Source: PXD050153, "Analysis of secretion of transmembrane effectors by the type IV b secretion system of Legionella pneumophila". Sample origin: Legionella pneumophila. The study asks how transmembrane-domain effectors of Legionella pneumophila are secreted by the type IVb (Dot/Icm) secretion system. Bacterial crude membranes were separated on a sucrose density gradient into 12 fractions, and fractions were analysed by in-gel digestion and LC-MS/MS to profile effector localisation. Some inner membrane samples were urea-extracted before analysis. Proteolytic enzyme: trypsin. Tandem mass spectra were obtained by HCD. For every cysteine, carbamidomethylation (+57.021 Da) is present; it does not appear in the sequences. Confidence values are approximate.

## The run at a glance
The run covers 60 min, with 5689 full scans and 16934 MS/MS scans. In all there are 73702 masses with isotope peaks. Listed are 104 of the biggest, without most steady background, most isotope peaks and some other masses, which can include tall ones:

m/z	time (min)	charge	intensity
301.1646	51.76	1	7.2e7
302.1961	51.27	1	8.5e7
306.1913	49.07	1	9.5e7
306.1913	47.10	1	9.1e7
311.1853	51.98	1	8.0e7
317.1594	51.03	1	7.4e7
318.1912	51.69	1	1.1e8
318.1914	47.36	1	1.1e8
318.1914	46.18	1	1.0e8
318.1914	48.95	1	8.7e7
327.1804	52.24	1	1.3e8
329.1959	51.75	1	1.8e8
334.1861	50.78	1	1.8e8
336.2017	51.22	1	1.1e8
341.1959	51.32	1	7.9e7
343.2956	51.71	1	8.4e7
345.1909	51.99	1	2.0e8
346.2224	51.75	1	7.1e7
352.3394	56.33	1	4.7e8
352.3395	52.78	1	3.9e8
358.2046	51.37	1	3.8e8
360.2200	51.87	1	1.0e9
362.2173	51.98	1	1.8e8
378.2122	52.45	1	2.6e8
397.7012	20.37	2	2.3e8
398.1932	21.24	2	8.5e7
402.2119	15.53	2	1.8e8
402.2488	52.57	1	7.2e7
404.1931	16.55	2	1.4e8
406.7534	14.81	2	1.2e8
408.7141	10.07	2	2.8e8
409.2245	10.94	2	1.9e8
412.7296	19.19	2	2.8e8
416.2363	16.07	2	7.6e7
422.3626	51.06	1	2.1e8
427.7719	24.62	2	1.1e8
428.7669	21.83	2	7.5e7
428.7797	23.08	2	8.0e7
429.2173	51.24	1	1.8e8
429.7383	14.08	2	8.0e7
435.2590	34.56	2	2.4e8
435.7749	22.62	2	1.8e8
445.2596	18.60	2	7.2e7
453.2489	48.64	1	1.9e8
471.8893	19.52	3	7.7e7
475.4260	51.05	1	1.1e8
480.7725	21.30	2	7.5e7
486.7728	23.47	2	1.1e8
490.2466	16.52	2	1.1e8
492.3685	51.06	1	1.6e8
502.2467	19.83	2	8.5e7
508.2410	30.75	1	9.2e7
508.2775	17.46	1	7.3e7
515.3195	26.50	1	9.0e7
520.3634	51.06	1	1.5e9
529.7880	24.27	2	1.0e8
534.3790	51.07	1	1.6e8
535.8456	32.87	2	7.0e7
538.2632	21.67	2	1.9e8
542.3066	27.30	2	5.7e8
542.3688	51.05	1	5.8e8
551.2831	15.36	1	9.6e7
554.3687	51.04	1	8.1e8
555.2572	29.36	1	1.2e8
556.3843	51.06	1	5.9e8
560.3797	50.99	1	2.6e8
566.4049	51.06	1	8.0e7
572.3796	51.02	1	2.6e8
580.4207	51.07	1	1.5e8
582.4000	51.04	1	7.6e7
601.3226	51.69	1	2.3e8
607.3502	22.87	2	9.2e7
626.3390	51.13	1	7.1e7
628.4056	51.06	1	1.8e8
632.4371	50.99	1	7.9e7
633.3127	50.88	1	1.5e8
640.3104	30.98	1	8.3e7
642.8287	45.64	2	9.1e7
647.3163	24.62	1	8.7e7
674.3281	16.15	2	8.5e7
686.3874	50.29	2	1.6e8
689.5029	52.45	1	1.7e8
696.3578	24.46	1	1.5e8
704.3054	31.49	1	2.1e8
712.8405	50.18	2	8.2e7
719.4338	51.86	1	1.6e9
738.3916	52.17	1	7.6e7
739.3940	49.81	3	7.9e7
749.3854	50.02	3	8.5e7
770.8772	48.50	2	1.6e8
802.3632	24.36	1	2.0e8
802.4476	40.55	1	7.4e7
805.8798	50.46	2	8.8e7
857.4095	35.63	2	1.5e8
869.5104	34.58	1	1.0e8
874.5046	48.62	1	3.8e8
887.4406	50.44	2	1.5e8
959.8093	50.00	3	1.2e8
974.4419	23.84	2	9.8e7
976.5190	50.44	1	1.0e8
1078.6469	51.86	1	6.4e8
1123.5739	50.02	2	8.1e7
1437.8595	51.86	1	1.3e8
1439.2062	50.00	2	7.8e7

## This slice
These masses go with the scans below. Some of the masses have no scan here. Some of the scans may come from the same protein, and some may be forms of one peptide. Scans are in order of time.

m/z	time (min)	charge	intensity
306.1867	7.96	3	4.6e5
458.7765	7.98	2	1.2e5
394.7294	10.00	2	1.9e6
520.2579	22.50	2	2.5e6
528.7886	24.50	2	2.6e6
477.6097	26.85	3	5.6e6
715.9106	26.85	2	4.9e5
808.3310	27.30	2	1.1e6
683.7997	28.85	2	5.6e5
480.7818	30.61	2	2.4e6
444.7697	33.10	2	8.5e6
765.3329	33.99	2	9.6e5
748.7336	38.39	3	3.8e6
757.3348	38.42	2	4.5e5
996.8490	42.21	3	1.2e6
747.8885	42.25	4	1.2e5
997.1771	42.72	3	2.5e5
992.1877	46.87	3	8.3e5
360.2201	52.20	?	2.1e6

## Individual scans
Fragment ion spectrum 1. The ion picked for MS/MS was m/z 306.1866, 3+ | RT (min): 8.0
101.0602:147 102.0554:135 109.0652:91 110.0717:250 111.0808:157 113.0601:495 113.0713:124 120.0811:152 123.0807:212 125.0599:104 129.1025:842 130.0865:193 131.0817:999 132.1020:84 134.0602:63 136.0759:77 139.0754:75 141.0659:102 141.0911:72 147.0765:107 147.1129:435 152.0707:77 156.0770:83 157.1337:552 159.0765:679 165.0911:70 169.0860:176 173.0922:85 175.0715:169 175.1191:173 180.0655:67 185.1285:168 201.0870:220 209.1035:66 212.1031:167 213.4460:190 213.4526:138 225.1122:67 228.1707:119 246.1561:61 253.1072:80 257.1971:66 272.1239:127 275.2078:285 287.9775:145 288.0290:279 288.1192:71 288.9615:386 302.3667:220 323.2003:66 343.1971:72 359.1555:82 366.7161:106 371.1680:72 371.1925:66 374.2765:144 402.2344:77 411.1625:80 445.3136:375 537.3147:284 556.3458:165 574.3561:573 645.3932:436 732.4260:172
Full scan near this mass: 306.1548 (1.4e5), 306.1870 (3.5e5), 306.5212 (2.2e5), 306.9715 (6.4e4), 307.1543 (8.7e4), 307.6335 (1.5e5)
Interpreted peaks:
mz,ion
129.10,y1-H2O
574.36,y5
157.13,a2
645.39,y6
147.11,y1
445.31,y4
275.21,y2
130.09,y1-NH3
732.43,y7
185.13,b2
556.35,y5-H2O
374.28,y3
102.06,E immonium
272.12,int AEA
366.72,y7(2+)
359.16,int ASAE
402.23,y8(2+)
343.20,b4
288.12,int SAE
323.20,y6(2+)
257.20,y2-H2O
371.19,int AEAV
Best hit: LASAEAVKK (prob. 99%)
Source protein: Thiolase (lpg1597, Q5ZV43)

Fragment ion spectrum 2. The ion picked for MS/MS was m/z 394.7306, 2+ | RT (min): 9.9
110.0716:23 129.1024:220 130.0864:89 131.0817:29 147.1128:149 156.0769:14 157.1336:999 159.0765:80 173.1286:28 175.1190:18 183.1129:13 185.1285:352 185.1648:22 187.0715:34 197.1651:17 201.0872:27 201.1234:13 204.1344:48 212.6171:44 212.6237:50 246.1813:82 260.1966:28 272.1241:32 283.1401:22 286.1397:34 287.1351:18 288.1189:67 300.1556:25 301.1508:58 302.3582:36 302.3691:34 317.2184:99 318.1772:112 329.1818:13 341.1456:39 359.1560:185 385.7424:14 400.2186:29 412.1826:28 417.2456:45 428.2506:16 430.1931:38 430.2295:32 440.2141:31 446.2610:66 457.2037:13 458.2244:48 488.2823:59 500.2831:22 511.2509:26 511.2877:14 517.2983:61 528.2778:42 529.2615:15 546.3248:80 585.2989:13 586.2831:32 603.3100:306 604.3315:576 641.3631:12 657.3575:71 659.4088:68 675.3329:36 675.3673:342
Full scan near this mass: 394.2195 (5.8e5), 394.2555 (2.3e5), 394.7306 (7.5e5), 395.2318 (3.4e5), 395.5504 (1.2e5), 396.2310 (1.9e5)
Against scan 1, this peptide measures about 128.09 Da lighter. Recurring here: scan 1's b2 and y1. Shifted by that mass: that scan's y3 to 246.18 (y2 here), y4 to 317.22 (y3 here), y5 to 446.26 (y4 here), y6 to 517.30 (y5 here), y7 to 604.33 (y6 here).
Interpreted peaks:
mz,ion
157.13,a2
604.33,y6
185.13,b2
675.37,y7
129.10,y1-H2O
359.16,int ASAE
147.11,y1
317.22,y3
130.09,y1-NH3
246.18,y2
159.08,int AS
657.36,y7-H2O
288.12,int SAE
446.26,y4
517.30,y5
272.12,int AEA
131.08,int AS-CO
201.09,int AE
300.16,int EAV
428.25,y4-H2O
329.18,y7-H2O(2+)
Best hit: LASAEAVK (prob. 99%)
Source protein: Thiolase (lpg1597, Q5ZV43)

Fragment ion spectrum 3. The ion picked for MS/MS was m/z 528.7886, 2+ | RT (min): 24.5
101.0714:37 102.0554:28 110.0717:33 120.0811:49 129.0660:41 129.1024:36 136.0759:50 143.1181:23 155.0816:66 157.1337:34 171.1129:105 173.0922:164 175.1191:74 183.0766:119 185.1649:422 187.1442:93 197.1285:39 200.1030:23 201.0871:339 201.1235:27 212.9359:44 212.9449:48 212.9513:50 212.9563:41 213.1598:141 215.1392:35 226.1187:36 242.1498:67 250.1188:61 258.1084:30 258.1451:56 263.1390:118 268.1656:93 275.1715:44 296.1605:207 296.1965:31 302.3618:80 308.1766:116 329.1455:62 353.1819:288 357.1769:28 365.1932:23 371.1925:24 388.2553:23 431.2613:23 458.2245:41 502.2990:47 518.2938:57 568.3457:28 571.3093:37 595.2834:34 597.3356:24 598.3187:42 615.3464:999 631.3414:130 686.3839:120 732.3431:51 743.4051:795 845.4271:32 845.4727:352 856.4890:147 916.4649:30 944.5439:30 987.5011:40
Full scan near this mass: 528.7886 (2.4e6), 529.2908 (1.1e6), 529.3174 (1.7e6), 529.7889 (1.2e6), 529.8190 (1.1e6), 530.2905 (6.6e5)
Interpreted peaks:
mz,ion
615.35,y5
743.41,y7
201.09,b2
353.18,b4-H2O
296.16,b3-H2O
173.09,a2
856.49,y8
686.38,y6
183.08,b2-H2O
308.18,y5(2+)
171.11,int IG
175.12,y1
242.15,int AIG
518.29,y4
598.32,y5-NH3
129.07,int GA
101.07,int GA-CO
226.12,int GAP
102.06,a1
201.12,int SL
371.19,b4
597.34,y5-H2O
143.12,int IG-CO
431.26,y3
Best hit: EAIGAPSLE[Methyl]R (prob. 85%)
Source protein: Thiolase (lpg1597, Q5ZV43)

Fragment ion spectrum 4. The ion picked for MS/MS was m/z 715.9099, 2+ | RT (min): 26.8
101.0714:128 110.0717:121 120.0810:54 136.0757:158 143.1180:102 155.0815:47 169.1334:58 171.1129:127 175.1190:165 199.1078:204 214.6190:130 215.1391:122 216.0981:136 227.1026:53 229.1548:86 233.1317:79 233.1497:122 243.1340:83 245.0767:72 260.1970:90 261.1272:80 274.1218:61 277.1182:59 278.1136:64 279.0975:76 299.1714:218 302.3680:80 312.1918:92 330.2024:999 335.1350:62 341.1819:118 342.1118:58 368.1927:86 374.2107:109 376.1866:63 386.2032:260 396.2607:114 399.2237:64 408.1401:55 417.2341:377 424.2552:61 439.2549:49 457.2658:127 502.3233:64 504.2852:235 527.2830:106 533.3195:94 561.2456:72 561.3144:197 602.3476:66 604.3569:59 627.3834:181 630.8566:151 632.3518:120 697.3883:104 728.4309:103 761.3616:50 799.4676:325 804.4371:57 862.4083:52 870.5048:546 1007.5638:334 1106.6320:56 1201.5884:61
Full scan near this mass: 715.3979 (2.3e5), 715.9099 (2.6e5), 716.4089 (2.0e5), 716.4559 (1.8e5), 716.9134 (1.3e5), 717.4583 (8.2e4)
Interpreted peaks:
mz,ion
870.50,y8
1007.56,y9
799.47,y7
504.29,y9(2+)
561.31,b6
627.38,y5
175.12,y1
630.86,y12(2+)
171.11,b2
110.07,H immonium
632.35,b7
341.18,int AATP
396.26,a5
728.43,y6
143.12,a2
533.32,a6
312.19,int TPI
602.35,y11(2+)
424.26,b5
604.36,a7
804.44,b9
1106.63,y10
Best hit: GLGPVHAATPILER (prob. 99%)
Source protein: Thiolase (lpg1597, Q5ZV43)

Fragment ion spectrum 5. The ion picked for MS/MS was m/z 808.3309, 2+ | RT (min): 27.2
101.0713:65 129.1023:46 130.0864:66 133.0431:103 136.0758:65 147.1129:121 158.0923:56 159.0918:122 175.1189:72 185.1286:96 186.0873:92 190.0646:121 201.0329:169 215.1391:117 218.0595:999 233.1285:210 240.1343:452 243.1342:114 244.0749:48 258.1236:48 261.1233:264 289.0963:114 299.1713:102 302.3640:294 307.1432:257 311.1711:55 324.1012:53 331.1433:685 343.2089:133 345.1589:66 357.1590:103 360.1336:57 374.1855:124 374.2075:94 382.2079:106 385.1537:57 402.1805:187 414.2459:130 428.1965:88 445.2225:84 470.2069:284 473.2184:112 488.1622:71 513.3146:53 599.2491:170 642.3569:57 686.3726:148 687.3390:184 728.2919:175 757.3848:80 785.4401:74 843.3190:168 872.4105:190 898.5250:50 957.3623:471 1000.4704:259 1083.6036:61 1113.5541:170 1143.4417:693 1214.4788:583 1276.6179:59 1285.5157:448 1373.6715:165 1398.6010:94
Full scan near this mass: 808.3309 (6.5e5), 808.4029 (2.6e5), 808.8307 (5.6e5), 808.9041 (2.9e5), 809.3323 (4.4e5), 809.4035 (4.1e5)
Interpreted peaks:
mz,ion
218.06,b2
1143.44,y8
331.14,b3
1214.48,y9
957.36,y7
1285.52,y10
470.21,y3
307.14,y2
402.18,b4
728.29,y5
599.25,y4
843.32,y6
374.19,a4
159.09,W immonium
190.06,a2
147.11,y1
473.22,b5
133.04,C(cam) immonium
185.13,int LA
1398.60,y11
445.22,a5
488.16,int NDEE
130.09,y1-NH3
345.16,int CLA
136.08,Y immonium
324.10,int YC
258.12,int AW
129.10,y1-H2O
Best hit: GCLAAWNDEEYCK (prob. 99%)
Source protein: Thiolase (lpg1597, Q5ZV43)

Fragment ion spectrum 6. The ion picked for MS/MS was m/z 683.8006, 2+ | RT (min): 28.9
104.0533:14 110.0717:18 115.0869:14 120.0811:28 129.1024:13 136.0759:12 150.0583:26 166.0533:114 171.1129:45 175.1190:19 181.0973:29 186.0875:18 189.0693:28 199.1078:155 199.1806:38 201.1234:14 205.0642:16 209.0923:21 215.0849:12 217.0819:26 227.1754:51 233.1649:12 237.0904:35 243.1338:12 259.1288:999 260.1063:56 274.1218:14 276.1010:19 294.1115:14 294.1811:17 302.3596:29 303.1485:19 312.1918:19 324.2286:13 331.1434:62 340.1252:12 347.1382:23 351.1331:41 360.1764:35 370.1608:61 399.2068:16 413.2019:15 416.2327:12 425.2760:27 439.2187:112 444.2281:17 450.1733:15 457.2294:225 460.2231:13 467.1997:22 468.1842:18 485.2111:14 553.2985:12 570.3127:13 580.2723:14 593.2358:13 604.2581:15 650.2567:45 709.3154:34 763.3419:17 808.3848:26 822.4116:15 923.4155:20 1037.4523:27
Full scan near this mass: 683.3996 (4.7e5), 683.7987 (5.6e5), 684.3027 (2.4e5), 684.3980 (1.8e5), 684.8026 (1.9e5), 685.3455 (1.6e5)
Interpreted peaks:
mz,ion
166.05,y1
331.14,b4
260.11,b3
650.26,y8
351.13,y4
237.09,y2
189.07,b2
276.10,y3-H2O
303.15,a4
763.34,y9
444.23,b5
604.26,b6
104.05,M immonium
294.11,y3
593.24,y7
416.23,a5
Best hit: GMAAICIGGGQGGAM[Oxidation] (prob. 99%)
Source protein: Thiolase (lpg1597, Q5ZV43)

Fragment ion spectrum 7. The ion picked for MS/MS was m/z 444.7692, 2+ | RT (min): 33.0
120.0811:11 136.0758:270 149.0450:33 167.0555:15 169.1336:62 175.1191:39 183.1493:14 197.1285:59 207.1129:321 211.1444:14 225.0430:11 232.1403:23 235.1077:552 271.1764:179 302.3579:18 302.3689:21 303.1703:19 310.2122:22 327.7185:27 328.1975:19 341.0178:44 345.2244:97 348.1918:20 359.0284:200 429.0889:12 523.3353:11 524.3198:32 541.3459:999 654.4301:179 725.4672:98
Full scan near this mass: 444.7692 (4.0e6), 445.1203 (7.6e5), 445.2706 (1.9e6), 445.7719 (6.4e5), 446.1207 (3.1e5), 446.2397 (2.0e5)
Interpreted peaks:
mz,ion
541.35,y5
235.11,b2
207.11,a2
136.08,Y immonium
271.18,y5(2+)
654.43,y6
725.47,y7
345.22,y3
169.13,int PV-CO
197.13,int PV
175.12,y1
524.32,y5-NH3
327.72,y6(2+)
232.14,y2
310.21,int LPV
348.19,b3
328.20,y3-NH3
183.15,int LP-CO
211.14,int LP
Best hit: YALPVLGR (prob. 99%)
Source protein: Thiolase (lpg1597, Q5ZV43)

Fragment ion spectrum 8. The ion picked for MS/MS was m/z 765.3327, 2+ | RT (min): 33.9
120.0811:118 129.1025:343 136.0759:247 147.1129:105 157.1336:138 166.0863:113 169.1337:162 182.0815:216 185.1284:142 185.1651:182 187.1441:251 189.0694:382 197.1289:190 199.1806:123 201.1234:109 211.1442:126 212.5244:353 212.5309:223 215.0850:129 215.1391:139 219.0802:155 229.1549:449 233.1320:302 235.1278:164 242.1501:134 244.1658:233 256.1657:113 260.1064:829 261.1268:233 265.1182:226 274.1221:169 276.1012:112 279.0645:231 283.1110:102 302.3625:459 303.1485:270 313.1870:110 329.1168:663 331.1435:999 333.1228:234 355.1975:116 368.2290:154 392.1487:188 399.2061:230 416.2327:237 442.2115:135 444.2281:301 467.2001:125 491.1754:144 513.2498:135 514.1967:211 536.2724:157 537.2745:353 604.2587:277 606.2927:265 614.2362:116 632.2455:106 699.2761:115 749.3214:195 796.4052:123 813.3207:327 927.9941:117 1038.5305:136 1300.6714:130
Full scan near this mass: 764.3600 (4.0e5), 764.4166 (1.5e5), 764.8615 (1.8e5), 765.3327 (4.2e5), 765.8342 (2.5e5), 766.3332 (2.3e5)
Against scan 6, this peptide measures about 163.06 Da heavier. Shared peaks include scan 6's b2, b3, b4, b5 and b6. Moved by the same mass: scan 6's y1 to 329.12 (y2 here), y4 to 514.20 (y5 here), y8 to 813.32 (y9 here).
Interpreted peaks:
mz,ion
331.14,b4
260.11,b3
329.12,y2
189.07,b2
813.32,y9
444.23,b5
604.26,b6
303.15,a4
136.08,Y immonium
416.23,a5
333.12,int GGAM[Oxidation]
265.12,y2-CH4SO
182.08,y1
514.20,y5
749.32,y9-CH4SO
274.12,int MAA
699.28,y7
256.17,int AAI
276.10,int GAM[Oxidation]
Best hit: GMAAICIGGGQGGAM[Oxidation]Y (prob. 99%)
Source protein: Thiolase (lpg1597, Q5ZV43)

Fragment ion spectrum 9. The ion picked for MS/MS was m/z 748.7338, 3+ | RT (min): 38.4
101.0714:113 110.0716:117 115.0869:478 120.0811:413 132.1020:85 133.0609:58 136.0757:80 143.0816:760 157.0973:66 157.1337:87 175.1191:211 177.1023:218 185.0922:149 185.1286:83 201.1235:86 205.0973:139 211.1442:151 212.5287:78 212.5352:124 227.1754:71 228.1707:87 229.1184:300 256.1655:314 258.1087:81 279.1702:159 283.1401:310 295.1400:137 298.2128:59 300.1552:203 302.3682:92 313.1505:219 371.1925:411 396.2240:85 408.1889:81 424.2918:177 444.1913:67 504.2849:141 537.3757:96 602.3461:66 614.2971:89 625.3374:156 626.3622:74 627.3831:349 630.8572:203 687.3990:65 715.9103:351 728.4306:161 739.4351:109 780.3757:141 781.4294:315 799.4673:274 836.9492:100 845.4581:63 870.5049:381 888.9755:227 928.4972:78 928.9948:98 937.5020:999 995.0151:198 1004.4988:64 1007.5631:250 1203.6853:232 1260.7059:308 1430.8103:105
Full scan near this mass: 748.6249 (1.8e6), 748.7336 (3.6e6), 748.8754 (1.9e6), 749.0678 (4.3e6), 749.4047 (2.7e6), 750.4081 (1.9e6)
Compared with scan 4, the neutral mass is about 813.37 Da heavier. The peaks in common include scan 4's y5, y6, y7, y8, y9, y9(2+), y11(2+) and y12(2+).
Interpreted peaks:
mz,ion
937.50,y18(2+)
143.08,b2
115.09,a2
371.19,b4
870.50,y8
715.91,y14(2+)
627.38,y5
781.43,y15(2+)
256.17,b3
1260.71,y12
229.12,int LD
799.47,y7
1007.56,y9
1203.69,y11
888.98,y17(2+)
313.15,int PSQ
175.12,y1
300.16,int ALD
630.86,y12(2+)
995.02,y19(2+)
728.43,y6
211.14,int PI
185.09,int PS
504.28,y9(2+)
295.14,int PSQ-H2O
110.07,H immonium
101.07,Q immonium
1430.81,y14
836.95,y16-NH3(2+)
928.99,y18-NH3(2+)
614.30,int PSQMGL
228.17,a3
157.13,int AL-CO
201.12,int LD-CO
185.13,int AL
928.50,y18-H2O(2+)
227.18,int IL
444.19,int PSQM
157.10,int PS-CO
602.35,y11(2+)
687.40,y13(2+)
845.46,y16(2+)
Best hit: AALDPSQMGLGPVHAATPILER (prob. 99%)
Source protein: Thiolase (lpg1597, Q5ZV43)

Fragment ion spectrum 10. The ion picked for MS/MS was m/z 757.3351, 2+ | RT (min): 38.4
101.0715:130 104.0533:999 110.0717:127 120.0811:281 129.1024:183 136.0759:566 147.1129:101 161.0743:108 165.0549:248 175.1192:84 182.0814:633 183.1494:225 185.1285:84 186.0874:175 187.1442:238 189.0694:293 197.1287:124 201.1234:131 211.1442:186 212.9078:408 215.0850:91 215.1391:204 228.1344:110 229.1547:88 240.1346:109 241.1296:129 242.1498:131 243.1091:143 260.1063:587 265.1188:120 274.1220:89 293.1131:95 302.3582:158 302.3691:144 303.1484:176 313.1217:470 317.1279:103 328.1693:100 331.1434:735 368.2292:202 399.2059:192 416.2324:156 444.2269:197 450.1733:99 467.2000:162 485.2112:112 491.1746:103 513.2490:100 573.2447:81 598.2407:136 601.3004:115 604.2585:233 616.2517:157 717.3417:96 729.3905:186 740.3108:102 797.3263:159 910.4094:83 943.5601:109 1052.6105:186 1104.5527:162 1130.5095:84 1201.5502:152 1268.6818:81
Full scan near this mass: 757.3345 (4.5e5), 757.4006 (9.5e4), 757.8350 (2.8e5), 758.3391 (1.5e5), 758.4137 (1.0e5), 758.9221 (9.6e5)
Relative to scan 8, the neutral mass is about 16.00 Da lighter. The peaks in common include that scan's b2, b3, b4, b5, b6 and y1. Moved by the same mass: scan 8's y2 to 313.12, y9 to 797.33.
Interpreted peaks:
mz,ion
104.05,M immonium
331.14,b4
182.08,y1
260.11,b3
136.08,Y immonium
313.12,y2
189.07,b2
604.26,b6
444.23,b5
303.15,a4
186.09,int GQ
797.33,y9
416.23,a5
1201.55,b14
243.11,int GGQ
101.07,Q immonium
228.13,int IGG
161.07,a2
317.13,int GGAM
740.31,y8
717.34,b7
274.12,int IC
1130.51,b13
185.13,int AI
910.41,y10
Best hit: GMAAICIGGGQGGAMY (prob. 99%)
Source protein: Thiolase (lpg1597, Q5ZV43)

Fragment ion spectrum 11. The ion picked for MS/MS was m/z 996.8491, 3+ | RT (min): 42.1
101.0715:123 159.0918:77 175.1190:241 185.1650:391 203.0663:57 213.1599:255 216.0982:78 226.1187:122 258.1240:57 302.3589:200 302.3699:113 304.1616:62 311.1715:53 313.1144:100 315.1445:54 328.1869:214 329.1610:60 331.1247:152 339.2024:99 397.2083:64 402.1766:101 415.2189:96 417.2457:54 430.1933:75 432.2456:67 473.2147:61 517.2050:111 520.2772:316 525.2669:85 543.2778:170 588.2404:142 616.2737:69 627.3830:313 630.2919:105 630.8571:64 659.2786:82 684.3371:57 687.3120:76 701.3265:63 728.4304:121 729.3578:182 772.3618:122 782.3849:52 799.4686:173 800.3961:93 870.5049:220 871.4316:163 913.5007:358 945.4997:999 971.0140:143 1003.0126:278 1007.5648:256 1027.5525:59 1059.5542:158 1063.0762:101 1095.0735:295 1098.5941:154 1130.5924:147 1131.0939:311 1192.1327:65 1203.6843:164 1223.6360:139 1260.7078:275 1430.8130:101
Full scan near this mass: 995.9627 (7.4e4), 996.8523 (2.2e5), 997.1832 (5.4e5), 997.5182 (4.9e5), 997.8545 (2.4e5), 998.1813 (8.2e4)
Relative to scan 9, the neutral mass is about 744.35 Da heavier. Shared peaks include scan 9's y6, y7, y8, y9, y11, y12, y12(2+) and y14. Shifted by that mass, divided by the ion's charge: scan 9's y13(2+) to 1059.55 (y20(2+) here).
Interpreted peaks:
mz,ion
945.50,y18(2+)
185.17,a2
913.50,y18-CH4SO(2+)
627.38,y5
1131.09,y22(2+) iso1
1095.07,y21(2+)
1003.01,y19(2+)
1260.71,y12
1007.56,y9
213.16,b2
175.12,y1
870.50,y8
328.19,b3
729.36,b6
799.47,y7
543.28,b5
1203.68,y11
871.43,b8
1059.55,y20(2+)
1098.59,y22-CH4SO(2+)
331.12,int DSQ
1130.59,y22(2+)
971.01,y19-CH4SO(2+)
1223.64,y23(2+)
101.07,Q immonium
728.43,y6
517.21,int DSQW
630.29,int PSQM[Oxidation]GL
402.18,int SQW
1430.81,y14
1063.08,y21-CH4SO(2+)
313.11,int DSQ-H2O
415.22,b4
800.40,b7
525.27,b5-H2O
216.10,int SQ
159.09,W immonium
430.19,int VDSQ
397.21,b4-H2O
630.86,y12(2+)
304.16,y2
473.21,int SQWA
329.16,int WAA
1027.55,y20-CH4SO(2+)
203.07,int DS
258.12,int WA
315.14,int QW
417.25,y3
782.38,b7-H2O
Best hit: IVDSQWAALDPSQM[Oxidation]GLGPVHAATPILER (prob. 99%)
Source protein: Thiolase (lpg1597, Q5ZV43)

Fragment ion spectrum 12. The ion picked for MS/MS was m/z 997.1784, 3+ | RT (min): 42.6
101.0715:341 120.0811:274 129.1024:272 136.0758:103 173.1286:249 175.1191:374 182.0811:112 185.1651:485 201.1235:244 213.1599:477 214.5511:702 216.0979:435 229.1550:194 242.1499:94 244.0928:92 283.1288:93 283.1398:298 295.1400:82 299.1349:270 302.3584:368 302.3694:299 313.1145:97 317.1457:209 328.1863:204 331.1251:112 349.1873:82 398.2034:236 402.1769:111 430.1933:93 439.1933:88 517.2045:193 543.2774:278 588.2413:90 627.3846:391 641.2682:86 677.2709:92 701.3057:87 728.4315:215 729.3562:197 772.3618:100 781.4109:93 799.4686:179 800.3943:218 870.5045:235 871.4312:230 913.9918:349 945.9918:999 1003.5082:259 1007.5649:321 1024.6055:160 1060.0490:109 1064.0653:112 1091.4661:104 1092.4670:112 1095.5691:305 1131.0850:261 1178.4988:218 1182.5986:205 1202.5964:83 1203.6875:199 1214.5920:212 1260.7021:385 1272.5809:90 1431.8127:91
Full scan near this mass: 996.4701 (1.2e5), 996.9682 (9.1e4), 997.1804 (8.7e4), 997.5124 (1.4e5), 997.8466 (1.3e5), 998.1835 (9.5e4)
Relative to scan 11, the neutral mass is about 0.99 Da heavier. Shared peaks include that scan's y1, y5, y6, y7, y8, y9, y11 and y12. Moved by the same mass, divided by the ion's charge: scan 11's y18(2+) to 945.99, y19(2+) to 1003.51, y20(2+) to 1060.05, y21(2+) to 1095.57, y22(2+) to 1131.09.
Interpreted peaks:
mz,ion
945.99,y18(2+)
185.17,a2
213.16,b2
216.10,int SQ
627.38,y5
1260.70,y12
175.12,y1
913.99,y18-CH4SO(2+)
101.07,Q immonium
1007.56,y9
1095.57,y21(2+)
543.28,b5
1131.09,y22(2+)
1003.51,y19(2+)
870.50,y8
871.43,b8
800.39,b7
728.43,y6
328.19,b3
1203.69,y11
729.36,b6
517.20,int DSQW
799.47,y7
331.13,int DSQ
402.18,int SQW
1060.05,y20(2+)
313.11,int DSQ-H2O
430.19,int VDSQ
Best hit: IVDSQWAALDPSQ[Deamidated]M[Oxidation]GLGPVHAATPILER (prob. 80%)
Source protein: Thiolase (lpg1597, Q5ZV43), if the peptide is right

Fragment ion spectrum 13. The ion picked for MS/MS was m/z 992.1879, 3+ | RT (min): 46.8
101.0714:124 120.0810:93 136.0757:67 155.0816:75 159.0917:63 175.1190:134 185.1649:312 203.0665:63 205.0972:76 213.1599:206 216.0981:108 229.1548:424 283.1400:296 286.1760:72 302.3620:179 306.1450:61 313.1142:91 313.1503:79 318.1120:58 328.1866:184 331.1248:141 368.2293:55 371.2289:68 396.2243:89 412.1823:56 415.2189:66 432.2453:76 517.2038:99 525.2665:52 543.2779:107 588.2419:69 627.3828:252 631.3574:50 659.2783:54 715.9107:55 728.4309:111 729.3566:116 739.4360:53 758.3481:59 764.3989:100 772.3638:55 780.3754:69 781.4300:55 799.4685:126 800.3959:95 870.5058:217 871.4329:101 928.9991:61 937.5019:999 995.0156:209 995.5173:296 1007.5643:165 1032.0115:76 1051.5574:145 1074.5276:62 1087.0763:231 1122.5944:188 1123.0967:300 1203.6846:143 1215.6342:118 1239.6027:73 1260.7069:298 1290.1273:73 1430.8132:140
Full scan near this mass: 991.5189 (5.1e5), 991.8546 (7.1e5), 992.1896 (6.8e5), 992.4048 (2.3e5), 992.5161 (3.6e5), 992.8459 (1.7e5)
Interpreted peaks:
mz,ion
937.50,y18(2+)
185.16,a2
1123.10,y22(2+) iso1
1260.71,y12
995.52,y19(2+) iso1
627.38,y5
1087.08,y21(2+)
870.51,y8
995.02,y19(2+)
213.16,b2
1122.59,y22(2+)
328.19,b3
1007.56,y9
1051.56,y20(2+)
1203.68,y11
331.12,int DSQ
1430.81,y14
175.12,y1
799.47,y7
101.07,Q immonium
1215.63,y23(2+)
729.36,b6
728.43,y6
216.10,int SQ
543.28,b5
871.43,b8
517.20,int DSQW
800.40,b7
313.11,int DSQ-H2O
313.15,int PSQ
155.08,int GP
415.22,b4
203.07,int DS
159.09,W immonium
715.91,y14(2+)
781.43,y15(2+)
525.27,b5-H2O
Best hit: IVDSQWAALDPSQMGLGPVHAATPILER picked at isotope +2 (prob. 99%)
Source protein: Thiolase (lpg1597, Q5ZV43)

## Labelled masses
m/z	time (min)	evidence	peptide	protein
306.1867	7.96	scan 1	LASAEAVKK	Thiolase (Q5ZV43)
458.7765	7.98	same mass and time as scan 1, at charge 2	LASAEAVKK	Thiolase (Q5ZV43)
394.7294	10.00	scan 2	LASAEAVK	Thiolase (Q5ZV43)
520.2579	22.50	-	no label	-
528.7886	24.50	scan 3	EAIGAPSLE[Methyl]R	Thiolase (Q5ZV43)
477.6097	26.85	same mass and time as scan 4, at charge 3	GLGPVHAATPILER	Thiolase (Q5ZV43)
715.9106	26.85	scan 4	GLGPVHAATPILER	Thiolase (Q5ZV43)
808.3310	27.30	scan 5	GCLAAWNDEEYCK	Thiolase (Q5ZV43)
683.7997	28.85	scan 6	GMAAICIGGGQGGAM[Oxidation]	Thiolase (Q5ZV43)
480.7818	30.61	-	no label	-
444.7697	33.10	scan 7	YALPVLGR	Thiolase (Q5ZV43)
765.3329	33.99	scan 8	GMAAICIGGGQGGAM[Oxidation]Y	Thiolase (Q5ZV43)
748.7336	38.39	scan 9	AALDPSQMGLGPVHAATPILER	Thiolase (Q5ZV43)
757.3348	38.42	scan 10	GMAAICIGGGQGGAMY	Thiolase (Q5ZV43)
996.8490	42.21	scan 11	IVDSQWAALDPSQM[Oxidation]GLGPVHAATPILER	Thiolase (Q5ZV43)
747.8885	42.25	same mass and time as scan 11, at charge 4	IVDSQWAALDPSQM[Oxidation]GLGPVHAATPILER	Thiolase (Q5ZV43)
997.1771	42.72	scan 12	IVDSQWAALDPSQ[Deamidated]M[Oxidation]GLGPVHAATPILER (uncertain)	Thiolase (Q5ZV43), if the peptide is right
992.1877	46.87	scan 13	IVDSQWAALDPSQMGLGPVHAATPILER picked at isotope +2	Thiolase (Q5ZV43)
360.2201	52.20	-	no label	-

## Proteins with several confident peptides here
- Scans 1, 2, 3, 4, 5, 6, 7, 8, 9, 10, 11 and 13: 10 peptides of Thiolase (lpg1597, Q5ZV43). These scans cover residues 281-325, 348-360, 367-376 and 413-428 of its 439 residues. Scan 12 may belong here too.